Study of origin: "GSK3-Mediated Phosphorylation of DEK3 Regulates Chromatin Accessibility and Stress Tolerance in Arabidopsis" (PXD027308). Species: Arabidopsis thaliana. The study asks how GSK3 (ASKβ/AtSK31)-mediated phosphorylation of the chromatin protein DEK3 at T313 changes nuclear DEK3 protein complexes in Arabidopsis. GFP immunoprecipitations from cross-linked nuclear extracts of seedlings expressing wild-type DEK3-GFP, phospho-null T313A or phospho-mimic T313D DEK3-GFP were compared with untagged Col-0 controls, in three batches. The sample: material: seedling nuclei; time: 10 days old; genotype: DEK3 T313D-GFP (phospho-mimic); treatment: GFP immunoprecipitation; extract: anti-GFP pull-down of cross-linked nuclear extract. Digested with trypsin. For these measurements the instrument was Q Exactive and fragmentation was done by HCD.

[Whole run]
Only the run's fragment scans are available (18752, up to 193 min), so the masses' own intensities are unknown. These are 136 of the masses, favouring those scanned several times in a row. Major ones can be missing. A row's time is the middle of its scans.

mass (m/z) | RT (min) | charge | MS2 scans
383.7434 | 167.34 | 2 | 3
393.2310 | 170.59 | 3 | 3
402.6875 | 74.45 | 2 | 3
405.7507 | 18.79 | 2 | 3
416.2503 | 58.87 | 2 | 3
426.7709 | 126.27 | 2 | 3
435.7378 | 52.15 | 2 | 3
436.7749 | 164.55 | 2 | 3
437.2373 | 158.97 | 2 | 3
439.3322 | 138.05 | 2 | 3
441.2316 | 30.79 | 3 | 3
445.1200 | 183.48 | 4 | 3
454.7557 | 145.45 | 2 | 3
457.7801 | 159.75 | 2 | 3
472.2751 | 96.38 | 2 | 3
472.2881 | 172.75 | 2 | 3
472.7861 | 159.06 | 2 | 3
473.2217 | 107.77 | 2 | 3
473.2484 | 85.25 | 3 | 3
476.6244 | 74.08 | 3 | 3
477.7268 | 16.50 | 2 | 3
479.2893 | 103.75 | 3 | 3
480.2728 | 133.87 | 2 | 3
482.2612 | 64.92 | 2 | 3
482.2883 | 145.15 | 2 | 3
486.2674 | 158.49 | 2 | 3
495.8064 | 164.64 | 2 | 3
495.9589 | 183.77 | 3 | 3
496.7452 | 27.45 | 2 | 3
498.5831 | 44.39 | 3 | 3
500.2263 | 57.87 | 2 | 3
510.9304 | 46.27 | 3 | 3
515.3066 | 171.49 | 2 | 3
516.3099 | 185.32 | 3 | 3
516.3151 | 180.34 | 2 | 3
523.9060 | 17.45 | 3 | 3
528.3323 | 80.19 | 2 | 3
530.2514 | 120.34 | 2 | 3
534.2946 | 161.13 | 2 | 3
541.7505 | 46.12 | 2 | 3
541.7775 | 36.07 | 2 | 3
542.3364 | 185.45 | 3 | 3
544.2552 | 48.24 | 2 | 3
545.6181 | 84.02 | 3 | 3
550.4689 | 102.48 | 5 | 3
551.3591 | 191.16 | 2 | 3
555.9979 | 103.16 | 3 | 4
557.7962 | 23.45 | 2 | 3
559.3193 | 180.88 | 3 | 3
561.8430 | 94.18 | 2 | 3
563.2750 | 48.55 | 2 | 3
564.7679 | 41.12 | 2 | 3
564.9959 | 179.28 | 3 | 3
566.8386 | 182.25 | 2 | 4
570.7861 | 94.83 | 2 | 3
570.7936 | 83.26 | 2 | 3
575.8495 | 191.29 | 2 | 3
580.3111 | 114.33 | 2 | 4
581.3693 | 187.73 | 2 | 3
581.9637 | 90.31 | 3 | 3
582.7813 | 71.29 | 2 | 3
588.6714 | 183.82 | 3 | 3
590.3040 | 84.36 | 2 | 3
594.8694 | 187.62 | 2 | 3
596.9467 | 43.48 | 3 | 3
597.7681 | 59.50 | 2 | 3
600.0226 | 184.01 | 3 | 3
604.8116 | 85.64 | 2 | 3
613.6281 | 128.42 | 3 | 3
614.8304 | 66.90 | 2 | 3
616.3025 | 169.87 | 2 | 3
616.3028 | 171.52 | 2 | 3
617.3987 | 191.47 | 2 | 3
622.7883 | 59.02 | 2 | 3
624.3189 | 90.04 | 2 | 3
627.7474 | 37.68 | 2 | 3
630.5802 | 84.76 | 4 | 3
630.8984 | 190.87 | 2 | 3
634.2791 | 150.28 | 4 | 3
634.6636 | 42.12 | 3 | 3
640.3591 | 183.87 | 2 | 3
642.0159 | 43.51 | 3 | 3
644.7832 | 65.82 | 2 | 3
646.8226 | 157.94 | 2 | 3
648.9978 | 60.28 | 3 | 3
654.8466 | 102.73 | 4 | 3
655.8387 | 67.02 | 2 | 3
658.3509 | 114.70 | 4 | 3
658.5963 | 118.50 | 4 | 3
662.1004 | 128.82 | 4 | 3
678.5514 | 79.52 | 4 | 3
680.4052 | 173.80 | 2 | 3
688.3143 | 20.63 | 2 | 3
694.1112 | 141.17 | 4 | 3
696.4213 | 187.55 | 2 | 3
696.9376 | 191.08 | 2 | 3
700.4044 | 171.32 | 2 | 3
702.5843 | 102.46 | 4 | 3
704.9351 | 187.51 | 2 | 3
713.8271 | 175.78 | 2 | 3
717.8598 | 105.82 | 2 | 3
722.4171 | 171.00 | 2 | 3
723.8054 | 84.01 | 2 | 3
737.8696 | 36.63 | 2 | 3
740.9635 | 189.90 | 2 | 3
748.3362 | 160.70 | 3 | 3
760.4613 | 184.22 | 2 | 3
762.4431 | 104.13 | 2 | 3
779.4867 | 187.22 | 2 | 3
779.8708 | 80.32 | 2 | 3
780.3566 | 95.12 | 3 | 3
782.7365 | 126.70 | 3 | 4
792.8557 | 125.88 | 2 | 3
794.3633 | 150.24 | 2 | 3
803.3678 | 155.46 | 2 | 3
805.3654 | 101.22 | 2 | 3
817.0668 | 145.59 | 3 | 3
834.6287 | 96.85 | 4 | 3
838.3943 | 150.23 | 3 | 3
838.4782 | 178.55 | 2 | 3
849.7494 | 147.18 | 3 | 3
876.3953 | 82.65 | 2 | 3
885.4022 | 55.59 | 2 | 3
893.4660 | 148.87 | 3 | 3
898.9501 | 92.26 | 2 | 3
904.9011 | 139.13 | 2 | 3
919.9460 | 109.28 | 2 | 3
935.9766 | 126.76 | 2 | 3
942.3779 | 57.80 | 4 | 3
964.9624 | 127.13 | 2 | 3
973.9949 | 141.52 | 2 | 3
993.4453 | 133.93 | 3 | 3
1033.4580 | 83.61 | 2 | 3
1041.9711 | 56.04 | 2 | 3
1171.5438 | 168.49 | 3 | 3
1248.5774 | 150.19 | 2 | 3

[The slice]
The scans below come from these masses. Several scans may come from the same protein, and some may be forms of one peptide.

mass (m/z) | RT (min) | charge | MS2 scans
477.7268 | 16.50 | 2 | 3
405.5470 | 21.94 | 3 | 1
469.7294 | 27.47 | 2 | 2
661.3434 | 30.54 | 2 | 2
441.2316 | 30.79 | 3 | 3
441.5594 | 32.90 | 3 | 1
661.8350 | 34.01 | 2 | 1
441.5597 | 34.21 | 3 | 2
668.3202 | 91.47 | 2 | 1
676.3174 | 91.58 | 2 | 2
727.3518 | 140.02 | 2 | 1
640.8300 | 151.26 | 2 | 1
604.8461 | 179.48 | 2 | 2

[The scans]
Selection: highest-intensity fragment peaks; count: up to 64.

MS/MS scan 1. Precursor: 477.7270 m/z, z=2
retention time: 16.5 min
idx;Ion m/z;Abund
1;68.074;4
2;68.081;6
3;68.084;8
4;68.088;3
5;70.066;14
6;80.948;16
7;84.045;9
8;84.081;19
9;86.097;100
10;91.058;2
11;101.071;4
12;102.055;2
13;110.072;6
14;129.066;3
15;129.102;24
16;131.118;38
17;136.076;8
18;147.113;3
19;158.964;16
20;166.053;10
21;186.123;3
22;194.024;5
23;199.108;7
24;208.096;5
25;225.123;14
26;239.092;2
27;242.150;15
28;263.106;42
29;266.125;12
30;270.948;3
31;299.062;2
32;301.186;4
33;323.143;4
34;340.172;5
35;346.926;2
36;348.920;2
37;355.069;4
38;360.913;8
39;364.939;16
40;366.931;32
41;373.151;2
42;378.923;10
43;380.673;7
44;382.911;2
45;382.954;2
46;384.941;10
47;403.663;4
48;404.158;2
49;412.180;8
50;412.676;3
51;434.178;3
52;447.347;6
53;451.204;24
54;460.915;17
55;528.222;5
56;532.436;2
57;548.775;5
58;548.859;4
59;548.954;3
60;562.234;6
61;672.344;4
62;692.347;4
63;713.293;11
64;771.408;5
Matches:
1. LQGQHQPM(+15.99), probability 0.95
Source protein: 2S seed storage protein 1 (AT2S1, P15457)
What each peak is: 166.05 is y1 | 263.11 is y2 | 528.22 is y4 | 242.15 is b2 | 692.35 is b6 | 102.06 is y1-64 | 199.11 is y2-64 | 373.15 is y3-18 | 225.12 is b2-17 | 323.14 is int. GQH | 451.20 is int. QGQH | 70.07 is imm. P | 84.05 is imm. Q-17 | 86.10 is imm. L/I | 101.07 is imm. Q | 110.07 is imm. H

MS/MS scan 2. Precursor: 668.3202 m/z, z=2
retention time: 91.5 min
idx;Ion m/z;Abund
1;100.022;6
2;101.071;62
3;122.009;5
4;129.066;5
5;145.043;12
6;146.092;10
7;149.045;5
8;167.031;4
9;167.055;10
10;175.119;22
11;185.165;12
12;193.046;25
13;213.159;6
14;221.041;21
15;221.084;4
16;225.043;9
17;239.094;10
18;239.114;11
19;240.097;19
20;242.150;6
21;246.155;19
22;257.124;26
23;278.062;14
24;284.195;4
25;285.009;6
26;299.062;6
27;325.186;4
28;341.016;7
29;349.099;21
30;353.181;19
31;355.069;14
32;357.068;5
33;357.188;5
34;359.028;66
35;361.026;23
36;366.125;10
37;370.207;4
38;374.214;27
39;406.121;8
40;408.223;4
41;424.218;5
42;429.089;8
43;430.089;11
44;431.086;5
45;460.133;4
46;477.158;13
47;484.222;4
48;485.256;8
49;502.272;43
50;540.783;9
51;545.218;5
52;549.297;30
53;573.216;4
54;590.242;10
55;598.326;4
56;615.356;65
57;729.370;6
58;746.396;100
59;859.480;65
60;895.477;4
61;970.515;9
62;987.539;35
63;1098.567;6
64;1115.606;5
Matches:
1. AC[+45.9877]QQLMLQQAR, probability 0.90
Source protein: 2S seed storage protein 1 (AT2S1, P15457)
What each peak is: 175.12 is y1 | 246.16 is y2 | 374.21 is y3 | 502.27 is y4 | 615.36 is y5 | 746.40 is y6 | 859.48 is y7 | 987.54 is y8 | 1115.61 is y9 | 221.04 is b2 | 349.10 is b3 | 477.16 is b4 | 590.24 is b5 | 357.19 is y3-17 | 598.33 is y5-17 | 729.37 is y6-17 | 970.52 is y8-17 | 1098.57 is y9-17 | 460.13 is b4-17 | 573.22 is b5-17 | 193.05 is a2 | 242.15 is int. QL | 257.12 is int. QQ | 278.06 is int. C[+45.9877]Q | 370.21 is int. QQL | 406.12 is int. C[+45.9877]QQ | 101.07 is imm. Q

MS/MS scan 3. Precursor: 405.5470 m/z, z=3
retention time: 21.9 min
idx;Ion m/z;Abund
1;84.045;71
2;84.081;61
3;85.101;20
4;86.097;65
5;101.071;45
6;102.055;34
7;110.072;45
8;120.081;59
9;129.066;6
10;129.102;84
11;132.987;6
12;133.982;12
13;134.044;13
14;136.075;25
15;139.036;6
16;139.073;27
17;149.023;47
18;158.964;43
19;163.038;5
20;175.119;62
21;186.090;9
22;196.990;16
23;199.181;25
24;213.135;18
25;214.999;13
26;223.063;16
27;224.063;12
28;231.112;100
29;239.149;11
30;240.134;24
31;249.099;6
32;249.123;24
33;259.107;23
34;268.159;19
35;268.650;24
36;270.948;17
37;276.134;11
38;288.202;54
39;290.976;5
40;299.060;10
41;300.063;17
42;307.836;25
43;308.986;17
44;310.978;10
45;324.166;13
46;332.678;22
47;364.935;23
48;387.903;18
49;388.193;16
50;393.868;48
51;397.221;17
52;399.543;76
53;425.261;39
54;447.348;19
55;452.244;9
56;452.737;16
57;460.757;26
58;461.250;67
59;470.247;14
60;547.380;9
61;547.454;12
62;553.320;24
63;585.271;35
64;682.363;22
Matches:
1. EFQKEQHLR, probability 0.98
Source protein: 2S seed storage protein 1 (AT2S1, P15457)
What each peak is: 175.12 is y1 | 288.20 is y2 | 425.26 is y3 | 213.14 is y3^2+ | 553.32 is y4 | 682.36 is y5 | 268.65 is y4-17^2+ | 332.68 is y5-18^2+ | 397.22 is y6-17^2+ | 460.76 is y7-18^2+ | 461.25 is y7-17^2+ | 259.11 is b2-18 | 102.06 is a1 | 249.12 is a2 | 399.54 is precursor-18^3+ | 84.05 is imm. E-18 | 84.08 is imm. K-17 | 86.10 is imm. L/I | 101.07 is imm. Q | 110.07 is imm. H | 120.08 is imm. F

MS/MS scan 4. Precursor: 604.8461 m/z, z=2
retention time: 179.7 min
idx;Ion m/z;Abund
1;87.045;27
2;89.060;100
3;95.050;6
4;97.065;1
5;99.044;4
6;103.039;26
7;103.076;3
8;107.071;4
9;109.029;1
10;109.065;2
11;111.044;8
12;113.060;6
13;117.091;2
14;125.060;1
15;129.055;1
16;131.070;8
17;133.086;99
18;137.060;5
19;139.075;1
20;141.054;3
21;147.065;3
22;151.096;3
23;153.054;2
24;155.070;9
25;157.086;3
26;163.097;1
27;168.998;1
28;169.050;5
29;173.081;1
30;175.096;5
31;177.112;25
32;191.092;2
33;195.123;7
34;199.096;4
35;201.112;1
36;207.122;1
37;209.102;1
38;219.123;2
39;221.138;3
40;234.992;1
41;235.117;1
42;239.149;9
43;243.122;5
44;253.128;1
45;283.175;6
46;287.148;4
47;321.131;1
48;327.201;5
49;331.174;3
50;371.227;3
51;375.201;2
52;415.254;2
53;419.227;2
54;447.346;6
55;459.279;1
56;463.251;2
Matches: unidentified

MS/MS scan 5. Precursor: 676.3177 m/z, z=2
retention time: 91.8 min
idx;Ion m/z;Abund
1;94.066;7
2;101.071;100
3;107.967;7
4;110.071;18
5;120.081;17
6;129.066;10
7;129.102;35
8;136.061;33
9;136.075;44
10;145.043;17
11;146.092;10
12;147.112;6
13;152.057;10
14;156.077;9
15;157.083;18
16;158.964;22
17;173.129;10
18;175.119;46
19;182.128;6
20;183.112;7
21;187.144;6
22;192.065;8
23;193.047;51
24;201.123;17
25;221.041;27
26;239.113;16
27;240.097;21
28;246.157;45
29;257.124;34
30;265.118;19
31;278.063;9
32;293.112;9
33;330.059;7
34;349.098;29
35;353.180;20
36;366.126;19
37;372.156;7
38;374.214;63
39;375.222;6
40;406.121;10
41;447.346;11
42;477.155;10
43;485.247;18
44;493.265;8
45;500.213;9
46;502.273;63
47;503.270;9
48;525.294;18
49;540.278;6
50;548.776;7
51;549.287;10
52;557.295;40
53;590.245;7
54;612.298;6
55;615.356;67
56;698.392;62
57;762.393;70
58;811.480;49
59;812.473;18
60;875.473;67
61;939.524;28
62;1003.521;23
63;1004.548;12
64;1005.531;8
Relative to scan 2, this peptide measures about 15.99 Da heavier. The peaks in common include scan 2's b3, b4, b5, y1, y2, y3, y4 and y5. Moved by the same mass: that scan's y6 to 762.39, y7 to 875.47, y8 to 1003.52.
Matches:
1. AC[+45.9877]QQLM[+15.9949]LQQAR, probability 0.90
Source protein: 2S seed storage protein 1 (AT2S1, P15457)
What each peak is: 175.12 is y1 | 246.16 is y2 | 374.21 is y3 | 502.27 is y4 | 615.36 is y5 | 762.39 is y6 | 875.47 is y7 | 1003.52 is y8 | 221.04 is b2 | 349.10 is b3 | 477.16 is b4 | 590.25 is b5 | 485.25 is y4-17 | 698.39 is y6-64 | 811.48 is y7-64 | 193.05 is a2 | 406.12 is int. C[+45.9877]QQ | 101.07 is imm. Q

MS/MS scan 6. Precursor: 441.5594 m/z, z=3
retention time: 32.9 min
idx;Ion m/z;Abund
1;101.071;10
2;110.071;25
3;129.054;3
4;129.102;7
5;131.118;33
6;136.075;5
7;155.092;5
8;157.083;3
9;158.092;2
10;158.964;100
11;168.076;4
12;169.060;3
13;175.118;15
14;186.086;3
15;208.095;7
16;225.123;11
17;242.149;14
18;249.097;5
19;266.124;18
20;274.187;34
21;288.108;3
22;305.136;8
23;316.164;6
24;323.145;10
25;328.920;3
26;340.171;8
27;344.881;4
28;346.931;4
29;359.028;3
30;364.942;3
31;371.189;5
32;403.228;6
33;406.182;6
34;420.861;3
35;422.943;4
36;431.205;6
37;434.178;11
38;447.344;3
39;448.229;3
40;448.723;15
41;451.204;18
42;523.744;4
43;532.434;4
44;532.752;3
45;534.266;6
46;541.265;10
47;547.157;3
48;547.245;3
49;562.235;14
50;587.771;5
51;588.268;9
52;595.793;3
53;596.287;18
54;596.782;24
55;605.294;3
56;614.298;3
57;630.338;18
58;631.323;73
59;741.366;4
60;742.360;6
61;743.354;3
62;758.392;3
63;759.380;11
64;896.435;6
Against scan 1, the neutral mass is about 368.22 Da heavier. Shared peaks include scan 1's b2. Moved by the same mass: that scan's y1 to 534.27 (y4 here), y2 to 631.32 (y5 here), y4 to 896.44 (y7 here).
Matches:
1. LQGQHQPMQ(+0.98)VR, probability 0.99
Source protein: 2S seed storage protein 1 (AT2S1, P15457)
What each peak is: 175.12 is y1 | 274.19 is y2 | 403.23 is y3 | 534.27 is y4 | 631.32 is y5 | 316.16 is y5^2+ | 759.38 is y6 | 896.44 is y7 | 448.72 is y7^2+ | 541.27 is y9^2+ | 605.29 is y10^2+ | 242.15 is b2 | 158.09 is y1-17 | 614.30 is y5-17 | 742.36 is y6-17 | 532.75 is y9-17^2+ | 596.78 is y10-17^2+ | 225.12 is b2-17 | 186.09 is int. QG | 266.12 is int. QH | 323.15 is int. GQH | 451.20 is int. QGQH | 101.07 is imm. Q | 110.07 is imm. H

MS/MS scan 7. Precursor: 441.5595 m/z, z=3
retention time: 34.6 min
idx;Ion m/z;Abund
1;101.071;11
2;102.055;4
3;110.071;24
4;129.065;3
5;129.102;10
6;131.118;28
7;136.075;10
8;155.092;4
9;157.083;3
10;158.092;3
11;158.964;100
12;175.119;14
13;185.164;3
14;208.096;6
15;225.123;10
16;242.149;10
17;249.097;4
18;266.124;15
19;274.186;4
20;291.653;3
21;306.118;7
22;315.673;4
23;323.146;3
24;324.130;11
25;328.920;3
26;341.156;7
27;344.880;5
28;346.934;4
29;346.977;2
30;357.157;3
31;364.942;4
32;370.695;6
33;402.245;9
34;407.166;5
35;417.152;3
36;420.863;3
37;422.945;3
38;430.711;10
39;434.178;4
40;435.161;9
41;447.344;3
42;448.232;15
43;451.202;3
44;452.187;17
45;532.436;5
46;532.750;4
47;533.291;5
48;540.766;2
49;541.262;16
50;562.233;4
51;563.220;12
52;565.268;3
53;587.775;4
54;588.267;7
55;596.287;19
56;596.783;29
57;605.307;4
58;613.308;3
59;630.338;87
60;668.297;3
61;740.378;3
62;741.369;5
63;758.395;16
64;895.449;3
Same precursor as scan 6, but 2 min later. A modification may sit on another residue here, which would move the fragments between the two sites. Shared peaks include that scan's b2, y1, y2 and y9^2+.
Matches:
1. LQGQ(+0.98)HQPMQVR, probability 0.98
Source protein: 2S seed storage protein 1 (AT2S1, P15457)
What each peak is: 175.12 is y1 | 274.19 is y2 | 402.25 is y3 | 533.29 is y4 | 630.34 is y5 | 315.67 is y5^2+ | 758.40 is y6 | 895.45 is y7 | 448.23 is y7^2+ | 541.26 is y9^2+ | 242.15 is b2 | 565.27 is b5 | 158.09 is y1-17 | 613.31 is y5-17 | 741.37 is y6-17 | 532.75 is y9-17^2+ | 596.78 is y10-17^2+ | 225.12 is b2-17 | 266.12 is int. HQ | 324.13 is int. GQ(+0.98)H | 357.16 is int. QPM | 452.19 is int. QGQ(+0.98)H | 101.07 is imm. Q | 110.07 is imm. H

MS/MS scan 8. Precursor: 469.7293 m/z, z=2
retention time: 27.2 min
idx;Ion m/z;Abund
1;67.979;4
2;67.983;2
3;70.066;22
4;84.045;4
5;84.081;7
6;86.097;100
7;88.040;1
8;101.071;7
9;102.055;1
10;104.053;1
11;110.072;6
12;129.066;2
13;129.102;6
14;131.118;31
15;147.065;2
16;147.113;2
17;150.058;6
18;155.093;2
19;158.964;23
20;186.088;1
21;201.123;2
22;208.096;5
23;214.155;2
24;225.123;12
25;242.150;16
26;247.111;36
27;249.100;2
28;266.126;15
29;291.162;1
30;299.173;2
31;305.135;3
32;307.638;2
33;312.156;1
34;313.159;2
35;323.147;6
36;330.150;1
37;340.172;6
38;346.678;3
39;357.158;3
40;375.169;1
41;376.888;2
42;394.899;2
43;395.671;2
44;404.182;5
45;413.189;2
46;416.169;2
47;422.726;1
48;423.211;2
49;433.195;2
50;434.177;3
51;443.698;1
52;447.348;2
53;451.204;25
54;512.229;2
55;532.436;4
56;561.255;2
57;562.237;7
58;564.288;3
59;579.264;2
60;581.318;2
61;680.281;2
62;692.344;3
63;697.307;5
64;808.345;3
Relative to scan 1, this peptide measures about 16.00 Da lighter. The peaks in common include that scan's b2 and b6. Shifted by that mass: scan 1's y1 to 150.06, y2 to 247.11, y4 to 512.23.
Matches:
1. LQGQHQPM, probability 0.99
Source protein: 2S seed storage protein 1 (AT2S1, P15457)
What each peak is: 150.06 is y1 | 247.11 is y2 | 375.17 is y3 | 512.23 is y4 | 697.31 is y6 | 413.19 is y7^2+ | 242.15 is b2 | 299.17 is b3 | 564.29 is b5 | 692.34 is b6 | 346.68 is b6^2+ | 357.16 is y3-18 | 680.28 is y6-17 | 808.35 is y7-17 | 225.12 is b2-17 | 214.16 is a2 | 186.09 is int. QG | 266.13 is int. QH | 323.15 is int. GQH | 451.20 is int. QGQH | 70.07 is imm. P | 84.05 is imm. Q-17 | 86.10 is imm. L/I | 101.07 is imm. Q | 104.05 is imm. M | 110.07 is imm. H

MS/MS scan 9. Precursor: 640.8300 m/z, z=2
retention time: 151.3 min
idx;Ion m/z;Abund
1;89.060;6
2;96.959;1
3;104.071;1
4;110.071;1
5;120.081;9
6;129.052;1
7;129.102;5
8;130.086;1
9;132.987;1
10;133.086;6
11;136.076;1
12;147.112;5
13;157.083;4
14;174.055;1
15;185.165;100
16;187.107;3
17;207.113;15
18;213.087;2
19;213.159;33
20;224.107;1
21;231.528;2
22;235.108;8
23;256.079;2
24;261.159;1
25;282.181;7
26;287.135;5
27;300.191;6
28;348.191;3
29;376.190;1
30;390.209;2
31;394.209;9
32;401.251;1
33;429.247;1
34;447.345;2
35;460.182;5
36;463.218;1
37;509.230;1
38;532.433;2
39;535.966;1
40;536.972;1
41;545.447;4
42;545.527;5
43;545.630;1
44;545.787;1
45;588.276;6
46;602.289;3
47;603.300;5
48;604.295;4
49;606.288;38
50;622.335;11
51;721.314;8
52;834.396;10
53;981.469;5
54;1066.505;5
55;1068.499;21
Matches:
1. IVSFLDPDGW(+3.99)K, probability 0.85
Source protein: Lactoylglutathione lyase GLX1 (GLX1, O65398)
What each peak is: 147.11 is y1 | 394.21 is y3 | 509.23 is y4 | 606.29 is y5 | 721.31 is y6 | 834.40 is y7 | 981.47 is y8 | 1068.50 is y9 | 213.16 is b2 | 300.19 is b3 | 129.10 is y1-18 | 130.09 is y1-17 | 588.28 is y5-18 | 282.18 is b3-18 | 429.25 is b4-18 | 185.17 is a2 | 187.11 is int. VS | 207.11 is int. SF-28 | 213.09 is int. DP | 235.11 is int. SF | 261.16 is int. FL | 348.19 is int. SFL | 460.18 is int. PDGW(+3.99) | 463.22 is int. SFLD | 120.08 is imm. F

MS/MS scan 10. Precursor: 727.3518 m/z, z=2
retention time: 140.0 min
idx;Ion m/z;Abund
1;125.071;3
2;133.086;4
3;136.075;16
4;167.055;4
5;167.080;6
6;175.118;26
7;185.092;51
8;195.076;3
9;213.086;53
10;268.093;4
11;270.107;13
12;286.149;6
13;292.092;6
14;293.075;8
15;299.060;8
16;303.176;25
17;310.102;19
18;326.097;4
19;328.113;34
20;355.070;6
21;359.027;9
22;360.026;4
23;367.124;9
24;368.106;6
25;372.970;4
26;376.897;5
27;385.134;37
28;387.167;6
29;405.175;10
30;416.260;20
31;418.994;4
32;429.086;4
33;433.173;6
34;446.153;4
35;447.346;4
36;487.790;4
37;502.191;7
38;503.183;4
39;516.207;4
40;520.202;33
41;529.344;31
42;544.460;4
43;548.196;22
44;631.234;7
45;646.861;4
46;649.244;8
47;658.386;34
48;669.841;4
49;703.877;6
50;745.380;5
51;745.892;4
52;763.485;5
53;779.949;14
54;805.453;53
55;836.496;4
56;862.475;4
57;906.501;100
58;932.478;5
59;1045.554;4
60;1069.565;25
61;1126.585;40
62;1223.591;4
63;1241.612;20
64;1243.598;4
Matches:
1. DPDGYTFELIQR, probability 0.99
Source protein: Lactoylglutathione lyase GLX1 (GLX1, O65398)
What each peak is: 175.12 is y1 | 303.18 is y2 | 416.26 is y3 | 529.34 is y4 | 658.39 is y5 | 805.45 is y6 | 906.50 is y7 | 1069.57 is y8 | 1126.59 is y9 | 1241.61 is y10 | 669.84 is y11^2+ | 213.09 is b2 | 328.11 is b3 | 385.13 is b4 | 548.20 is b5 | 649.24 is b6 | 286.15 is y2-17 | 1223.59 is y10-18 | 195.08 is b2-18 | 310.10 is b3-18 | 367.12 is b4-18 | 631.23 is b6-18 | 185.09 is a2 | 520.20 is a5 | 270.11 is int. PDG | 433.17 is int. PDGY | 136.08 is imm. Y

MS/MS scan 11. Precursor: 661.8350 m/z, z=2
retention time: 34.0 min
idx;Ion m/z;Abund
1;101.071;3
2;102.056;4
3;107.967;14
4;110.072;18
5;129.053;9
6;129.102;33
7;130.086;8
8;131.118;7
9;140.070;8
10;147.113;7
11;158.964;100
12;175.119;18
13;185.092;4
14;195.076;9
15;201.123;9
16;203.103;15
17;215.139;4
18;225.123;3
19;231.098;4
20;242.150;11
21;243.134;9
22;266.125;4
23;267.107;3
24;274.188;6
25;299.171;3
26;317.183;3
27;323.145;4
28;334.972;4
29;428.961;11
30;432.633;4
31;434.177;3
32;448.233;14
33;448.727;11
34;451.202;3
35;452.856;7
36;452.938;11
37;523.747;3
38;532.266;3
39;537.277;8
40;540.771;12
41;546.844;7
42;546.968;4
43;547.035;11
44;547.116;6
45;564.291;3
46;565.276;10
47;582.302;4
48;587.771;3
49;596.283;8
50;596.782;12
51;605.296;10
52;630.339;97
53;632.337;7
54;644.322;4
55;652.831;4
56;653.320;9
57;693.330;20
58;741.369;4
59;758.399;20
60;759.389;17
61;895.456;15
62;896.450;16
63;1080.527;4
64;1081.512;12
Same neutral mass as scan 6, in a different charge state. A modification may sit on another residue here, which would move the fragments between the two sites. Recurring here: scan 6's b2, y1, y2 and y10^2+.
Matches:
1. LQGQ(+0.98)HQPMQVR, probability 0.70
2. LQ(+0.98)GQHQPMQVR, probability 0.25
The peaks do not settle the modification site.
Source protein: 2S seed storage protein 1 (AT2S1, P15457)
What each peak is (best match): 175.12 is y1 | 274.19 is y2 | 630.34 is y5 | 758.40 is y6 | 895.46 is y7 | 448.23 is y7^2+ | 1081.51 is y9 | 605.30 is y10^2+ | 242.15 is b2 | 299.17 is b3 | 565.28 is b5 | 693.33 is b6 | 741.37 is y6-17 | 596.78 is y10-17^2+ | 225.12 is b2-17 | 537.28 is a5 | 652.83 is precursor-18^2+ | 653.32 is precursor-17^2+ | 101.07 is imm. Q | 110.07 is imm. H

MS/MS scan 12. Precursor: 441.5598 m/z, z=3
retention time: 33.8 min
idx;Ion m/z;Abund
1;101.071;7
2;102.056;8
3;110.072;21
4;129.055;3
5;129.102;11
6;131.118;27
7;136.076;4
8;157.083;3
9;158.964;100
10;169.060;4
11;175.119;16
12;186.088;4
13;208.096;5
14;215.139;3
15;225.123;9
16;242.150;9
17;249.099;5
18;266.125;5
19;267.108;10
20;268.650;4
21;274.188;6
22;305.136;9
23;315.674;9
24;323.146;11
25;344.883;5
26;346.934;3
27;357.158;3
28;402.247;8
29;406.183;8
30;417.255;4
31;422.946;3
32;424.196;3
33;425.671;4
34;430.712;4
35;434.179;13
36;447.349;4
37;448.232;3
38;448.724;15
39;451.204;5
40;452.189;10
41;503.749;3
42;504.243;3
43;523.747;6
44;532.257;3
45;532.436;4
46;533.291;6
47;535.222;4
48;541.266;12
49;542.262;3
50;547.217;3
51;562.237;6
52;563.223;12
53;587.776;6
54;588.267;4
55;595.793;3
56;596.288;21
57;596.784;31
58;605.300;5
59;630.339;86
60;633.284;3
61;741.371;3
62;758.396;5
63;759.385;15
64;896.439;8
Same precursor as scan 7. A modification may sit on another residue here, which would move the fragments between the two sites. Shared peaks include scan 7's b2, y1, y2, y3, y4, y5, y5^2+ and y9^2+.
Matches:
1. LQGQHQ(+0.98)PMQVR, probability 0.98
Source protein: 2S seed storage protein 1 (AT2S1, P15457)
What each peak is: 175.12 is y1 | 274.19 is y2 | 402.25 is y3 | 533.29 is y4 | 630.34 is y5 | 315.67 is y5^2+ | 759.39 is y6 | 896.44 is y7 | 448.72 is y7^2+ | 541.27 is y9^2+ | 605.30 is y10^2+ | 242.15 is b2 | 504.24 is y8-17^2+ | 596.78 is y10-17^2+ | 225.12 is b2-17 | 186.09 is int. QG | 266.13 is int. QH | 267.11 is int. HQ(+0.98) | 323.15 is int. GQH | 357.16 is int. PMQ | 451.20 is int. QGQH | 452.19 is int. GQHQ(+0.98) | 101.07 is imm. Q | 110.07 is imm. H

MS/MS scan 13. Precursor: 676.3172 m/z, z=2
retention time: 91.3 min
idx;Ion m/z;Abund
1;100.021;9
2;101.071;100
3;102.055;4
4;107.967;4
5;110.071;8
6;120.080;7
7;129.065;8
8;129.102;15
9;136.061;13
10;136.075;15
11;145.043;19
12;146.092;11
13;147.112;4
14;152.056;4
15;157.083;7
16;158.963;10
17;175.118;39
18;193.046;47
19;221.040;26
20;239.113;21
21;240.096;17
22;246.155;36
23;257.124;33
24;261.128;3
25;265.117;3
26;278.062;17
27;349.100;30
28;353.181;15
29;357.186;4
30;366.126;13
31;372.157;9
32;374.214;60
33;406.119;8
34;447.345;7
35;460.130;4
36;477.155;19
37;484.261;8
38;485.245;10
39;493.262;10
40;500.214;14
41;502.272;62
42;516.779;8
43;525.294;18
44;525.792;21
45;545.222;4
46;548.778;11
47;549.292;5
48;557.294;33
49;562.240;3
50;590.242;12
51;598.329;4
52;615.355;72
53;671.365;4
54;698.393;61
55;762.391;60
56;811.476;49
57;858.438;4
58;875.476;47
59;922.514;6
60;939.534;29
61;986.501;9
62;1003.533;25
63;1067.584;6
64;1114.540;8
Same precursor as scan 5. Recurring here: that scan's y1, y2, y3, y4, y5, y6, y7 and y8.
Matches:
1. AC[+45.9877]QQLM[+15.9949]LQQAR, probability 0.90
Source protein: 2S seed storage protein 1 (AT2S1, P15457)
What each peak is: 175.12 is y1 | 246.16 is y2 | 374.21 is y3 | 502.27 is y4 | 615.36 is y5 | 762.39 is y6 | 875.48 is y7 | 1003.53 is y8 | 221.04 is b2 | 349.10 is b3 | 477.16 is b4 | 590.24 is b5 | 357.19 is y3-17 | 484.26 is y4-18 | 485.25 is y4-17 | 598.33 is y5-17 | 698.39 is y6-64 | 811.48 is y7-64 | 939.53 is y8-64 | 986.50 is y8-17 | 460.13 is b4-17 | 193.05 is a2 | 257.12 is int. QQ | 261.13 is int. LM[+15.9949] | 278.06 is int. C[+45.9877]Q | 406.12 is int. C[+45.9877]QQ | 101.07 is imm. Q

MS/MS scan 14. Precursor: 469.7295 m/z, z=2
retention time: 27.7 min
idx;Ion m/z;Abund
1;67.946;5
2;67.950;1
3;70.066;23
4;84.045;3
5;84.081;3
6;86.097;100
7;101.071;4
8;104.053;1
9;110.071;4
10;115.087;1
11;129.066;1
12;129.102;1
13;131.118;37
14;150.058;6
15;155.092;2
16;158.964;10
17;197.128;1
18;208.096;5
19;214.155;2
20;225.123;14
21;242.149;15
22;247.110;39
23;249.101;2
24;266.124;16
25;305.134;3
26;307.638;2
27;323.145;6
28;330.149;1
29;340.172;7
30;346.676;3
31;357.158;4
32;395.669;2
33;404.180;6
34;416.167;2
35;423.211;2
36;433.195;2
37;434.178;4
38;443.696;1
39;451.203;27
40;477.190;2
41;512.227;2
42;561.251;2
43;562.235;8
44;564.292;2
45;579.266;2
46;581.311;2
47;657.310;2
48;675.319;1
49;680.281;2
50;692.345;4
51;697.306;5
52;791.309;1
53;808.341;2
Same precursor as scan 8. Recurring here: scan 8's b2, b5, b6, b6^2+, y1, y2, y4 and y6.
Matches:
1. LQGQHQPM, probability 0.98
Source protein: 2S seed storage protein 1 (AT2S1, P15457)
What each peak is: 150.06 is y1 | 247.11 is y2 | 512.23 is y4 | 697.31 is y6 | 242.15 is b2 | 564.29 is b5 | 692.35 is b6 | 346.68 is b6^2+ | 357.16 is y3-18 | 680.28 is y6-17 | 808.34 is y7-17 | 225.12 is b2-17 | 675.32 is b6-17 | 214.16 is a2 | 266.12 is int. QH | 323.15 is int. GQH | 451.20 is int. QGQH | 70.07 is imm. P | 84.05 is imm. Q-17 | 86.10 is imm. L/I | 101.07 is imm. Q | 104.05 is imm. M | 110.07 is imm. H

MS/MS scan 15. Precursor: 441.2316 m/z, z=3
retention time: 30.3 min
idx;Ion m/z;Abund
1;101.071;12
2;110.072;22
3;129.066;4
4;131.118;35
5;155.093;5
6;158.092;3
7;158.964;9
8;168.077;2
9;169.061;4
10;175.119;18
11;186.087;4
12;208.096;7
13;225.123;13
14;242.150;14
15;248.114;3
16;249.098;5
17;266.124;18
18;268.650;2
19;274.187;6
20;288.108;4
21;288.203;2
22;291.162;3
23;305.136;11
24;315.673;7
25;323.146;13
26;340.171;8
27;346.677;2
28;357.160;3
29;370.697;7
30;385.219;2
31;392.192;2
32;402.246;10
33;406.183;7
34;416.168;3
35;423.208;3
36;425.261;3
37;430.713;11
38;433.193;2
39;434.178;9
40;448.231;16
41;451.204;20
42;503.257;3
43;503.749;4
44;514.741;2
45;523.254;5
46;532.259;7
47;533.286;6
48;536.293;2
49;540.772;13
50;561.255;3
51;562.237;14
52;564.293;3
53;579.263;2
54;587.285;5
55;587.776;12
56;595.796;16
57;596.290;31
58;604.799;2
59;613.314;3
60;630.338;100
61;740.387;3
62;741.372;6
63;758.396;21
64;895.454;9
Relative to scan 6, this peptide measures about 0.98 Da lighter. Recurring here: that scan's b2, y1 and y2. Moved by the same mass, divided by the ion's charge: scan 6's y3 to 402.25, y4 to 533.29, y5 to 630.34, y5^2+ to 315.67, y6 to 758.40.
Matches:
1. LQGQHQPMQVR, probability 0.99
Source protein: 2S seed storage protein 1 (AT2S1, P15457)
What each peak is: 175.12 is y1 | 274.19 is y2 | 402.25 is y3 | 533.29 is y4 | 630.34 is y5 | 315.67 is y5^2+ | 758.40 is y6 | 895.45 is y7 | 448.23 is y7^2+ | 540.77 is y9^2+ | 604.80 is y10^2+ | 242.15 is b2 | 564.29 is b5 | 346.68 is b6^2+ | 158.09 is y1-17 | 385.22 is y3-17 | 613.31 is y5-17 | 741.37 is y6-17 | 503.75 is y8-17^2+ | 532.26 is y9-17^2+ | 596.29 is y10-17^2+ | 225.12 is b2-17 | 536.29 is a5 | 186.09 is int. QG | 266.12 is int. QH | 323.15 is int. GQH | 357.16 is int. QPM | 451.20 is int. QGQH | 101.07 is imm. Q | 110.07 is imm. H

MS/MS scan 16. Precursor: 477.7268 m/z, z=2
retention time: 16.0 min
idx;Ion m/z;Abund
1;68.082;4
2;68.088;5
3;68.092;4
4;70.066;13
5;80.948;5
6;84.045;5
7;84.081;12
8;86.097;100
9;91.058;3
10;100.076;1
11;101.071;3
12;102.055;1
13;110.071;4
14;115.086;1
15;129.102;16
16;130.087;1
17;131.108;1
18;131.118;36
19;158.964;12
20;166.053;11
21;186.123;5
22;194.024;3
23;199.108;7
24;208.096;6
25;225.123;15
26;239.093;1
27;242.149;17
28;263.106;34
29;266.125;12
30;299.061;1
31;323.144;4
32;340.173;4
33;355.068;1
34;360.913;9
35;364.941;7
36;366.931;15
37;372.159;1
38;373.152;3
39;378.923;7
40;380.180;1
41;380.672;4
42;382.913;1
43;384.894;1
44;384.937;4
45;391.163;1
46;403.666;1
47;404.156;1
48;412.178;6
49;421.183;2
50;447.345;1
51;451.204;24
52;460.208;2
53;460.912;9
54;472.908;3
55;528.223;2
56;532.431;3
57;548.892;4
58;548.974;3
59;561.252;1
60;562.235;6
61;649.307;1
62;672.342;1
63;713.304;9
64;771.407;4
The same precursor as scan 1. Recurring here: that scan's b2, y1, y2 and y4.
Matches:
1. LQGQHQPM(+15.99), probability 0.98
Source protein: 2S seed storage protein 1 (AT2S1, P15457)
What each peak is: 166.05 is y1 | 263.11 is y2 | 391.16 is y3 | 528.22 is y4 | 713.30 is y6 | 421.18 is y7^2+ | 242.15 is b2 | 102.06 is y1-64 | 199.11 is y2-64 | 373.15 is y3-18 | 649.31 is y6-64 | 225.12 is b2-17 | 266.13 is int. QH | 323.14 is int. GQH | 451.20 is int. QGQH | 70.07 is imm. P | 84.05 is imm. Q-17 | 86.10 is imm. L/I | 101.07 is imm. Q | 110.07 is imm. H

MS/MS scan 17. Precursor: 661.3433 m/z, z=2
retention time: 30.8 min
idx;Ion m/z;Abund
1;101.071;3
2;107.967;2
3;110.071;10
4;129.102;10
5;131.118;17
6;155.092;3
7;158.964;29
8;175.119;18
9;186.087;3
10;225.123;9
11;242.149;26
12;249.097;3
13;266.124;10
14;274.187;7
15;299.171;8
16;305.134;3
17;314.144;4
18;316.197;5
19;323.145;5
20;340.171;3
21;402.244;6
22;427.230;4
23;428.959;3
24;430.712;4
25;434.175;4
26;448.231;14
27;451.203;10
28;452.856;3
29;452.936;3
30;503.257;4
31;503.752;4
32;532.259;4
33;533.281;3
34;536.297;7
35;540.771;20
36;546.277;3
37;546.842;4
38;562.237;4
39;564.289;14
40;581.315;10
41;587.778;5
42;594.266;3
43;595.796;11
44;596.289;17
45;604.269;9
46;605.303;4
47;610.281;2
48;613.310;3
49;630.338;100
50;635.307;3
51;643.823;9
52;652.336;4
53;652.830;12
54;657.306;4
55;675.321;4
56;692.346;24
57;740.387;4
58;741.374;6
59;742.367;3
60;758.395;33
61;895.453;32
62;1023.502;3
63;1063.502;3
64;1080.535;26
The same neutral mass as scan 15, in a different charge state. Recurring here: scan 15's y2, y3, y4, y5, y6, y7, y7^2+ and y9^2+.
Matches:
1. LQGQHQPMQVR, probability 0.99
Source protein: 2S seed storage protein 1 (AT2S1, P15457)
What each peak is: 175.12 is y1 | 274.19 is y2 | 402.24 is y3 | 533.28 is y4 | 630.34 is y5 | 758.40 is y6 | 895.45 is y7 | 448.23 is y7^2+ | 1080.54 is y9 | 540.77 is y9^2+ | 242.15 is b2 | 299.17 is b3 | 427.23 is b4 | 564.29 is b5 | 692.35 is b6 | 613.31 is y5-17 | 741.37 is y6-17 | 503.75 is y8-17^2+ | 1063.50 is y9-17 | 532.26 is y9-17^2+ | 596.29 is y10-17^2+ | 225.12 is b2-17 | 546.28 is b5-18 | 675.32 is b6-17 | 536.30 is a5 | 652.34 is precursor-18^2+ | 652.83 is precursor-17^2+ | 186.09 is int. QG | 266.12 is int. QH | 314.14 is int. QGQ | 323.15 is int. GQH | 451.20 is int. QGQH | 101.07 is imm. Q | 110.07 is imm. H

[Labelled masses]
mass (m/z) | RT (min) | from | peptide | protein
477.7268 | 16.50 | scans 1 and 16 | LQGQHQPM(+15.99) | AT2S1
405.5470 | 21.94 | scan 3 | EFQKEQHLR | AT2S1
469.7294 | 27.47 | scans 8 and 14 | LQGQHQPM | AT2S1
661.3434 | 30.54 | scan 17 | LQGQHQPMQVR | AT2S1
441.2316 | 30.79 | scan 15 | LQGQHQPMQVR | AT2S1
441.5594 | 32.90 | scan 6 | LQGQHQPMQ(+0.98)VR | AT2S1
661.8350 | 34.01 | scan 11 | LQGQ(+0.98)HQPMQVR (site uncertain) | AT2S1
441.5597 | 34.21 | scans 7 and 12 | LQGQHQ(+0.98)PMQVR | AT2S1
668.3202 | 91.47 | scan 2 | AC[+45.9877]QQLMLQQAR | AT2S1
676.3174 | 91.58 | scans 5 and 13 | AC[+45.9877]QQLM[+15.9949]LQQAR | AT2S1
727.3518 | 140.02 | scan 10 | DPDGYTFELIQR | GLX1
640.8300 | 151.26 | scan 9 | IVSFLDPDGW(+3.99)K | GLX1
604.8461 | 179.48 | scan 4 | unlabelled | -

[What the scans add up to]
- Scans 1, 2, 3, 5, 6, 7, 8, 11, 12, 13, 14, 15, 16 and 17: 4 peptides of 2S seed storage protein 1 (AT2S1, P15457). These scans cover residues 49-68 and 122-132 of its 164 residues.
- Scans 9 and 10: 2 peptides of Lactoylglutathione lyase GLX1 (GLX1, O65398). These scans cover residues 130-141 and 259-269 of its 283 residues.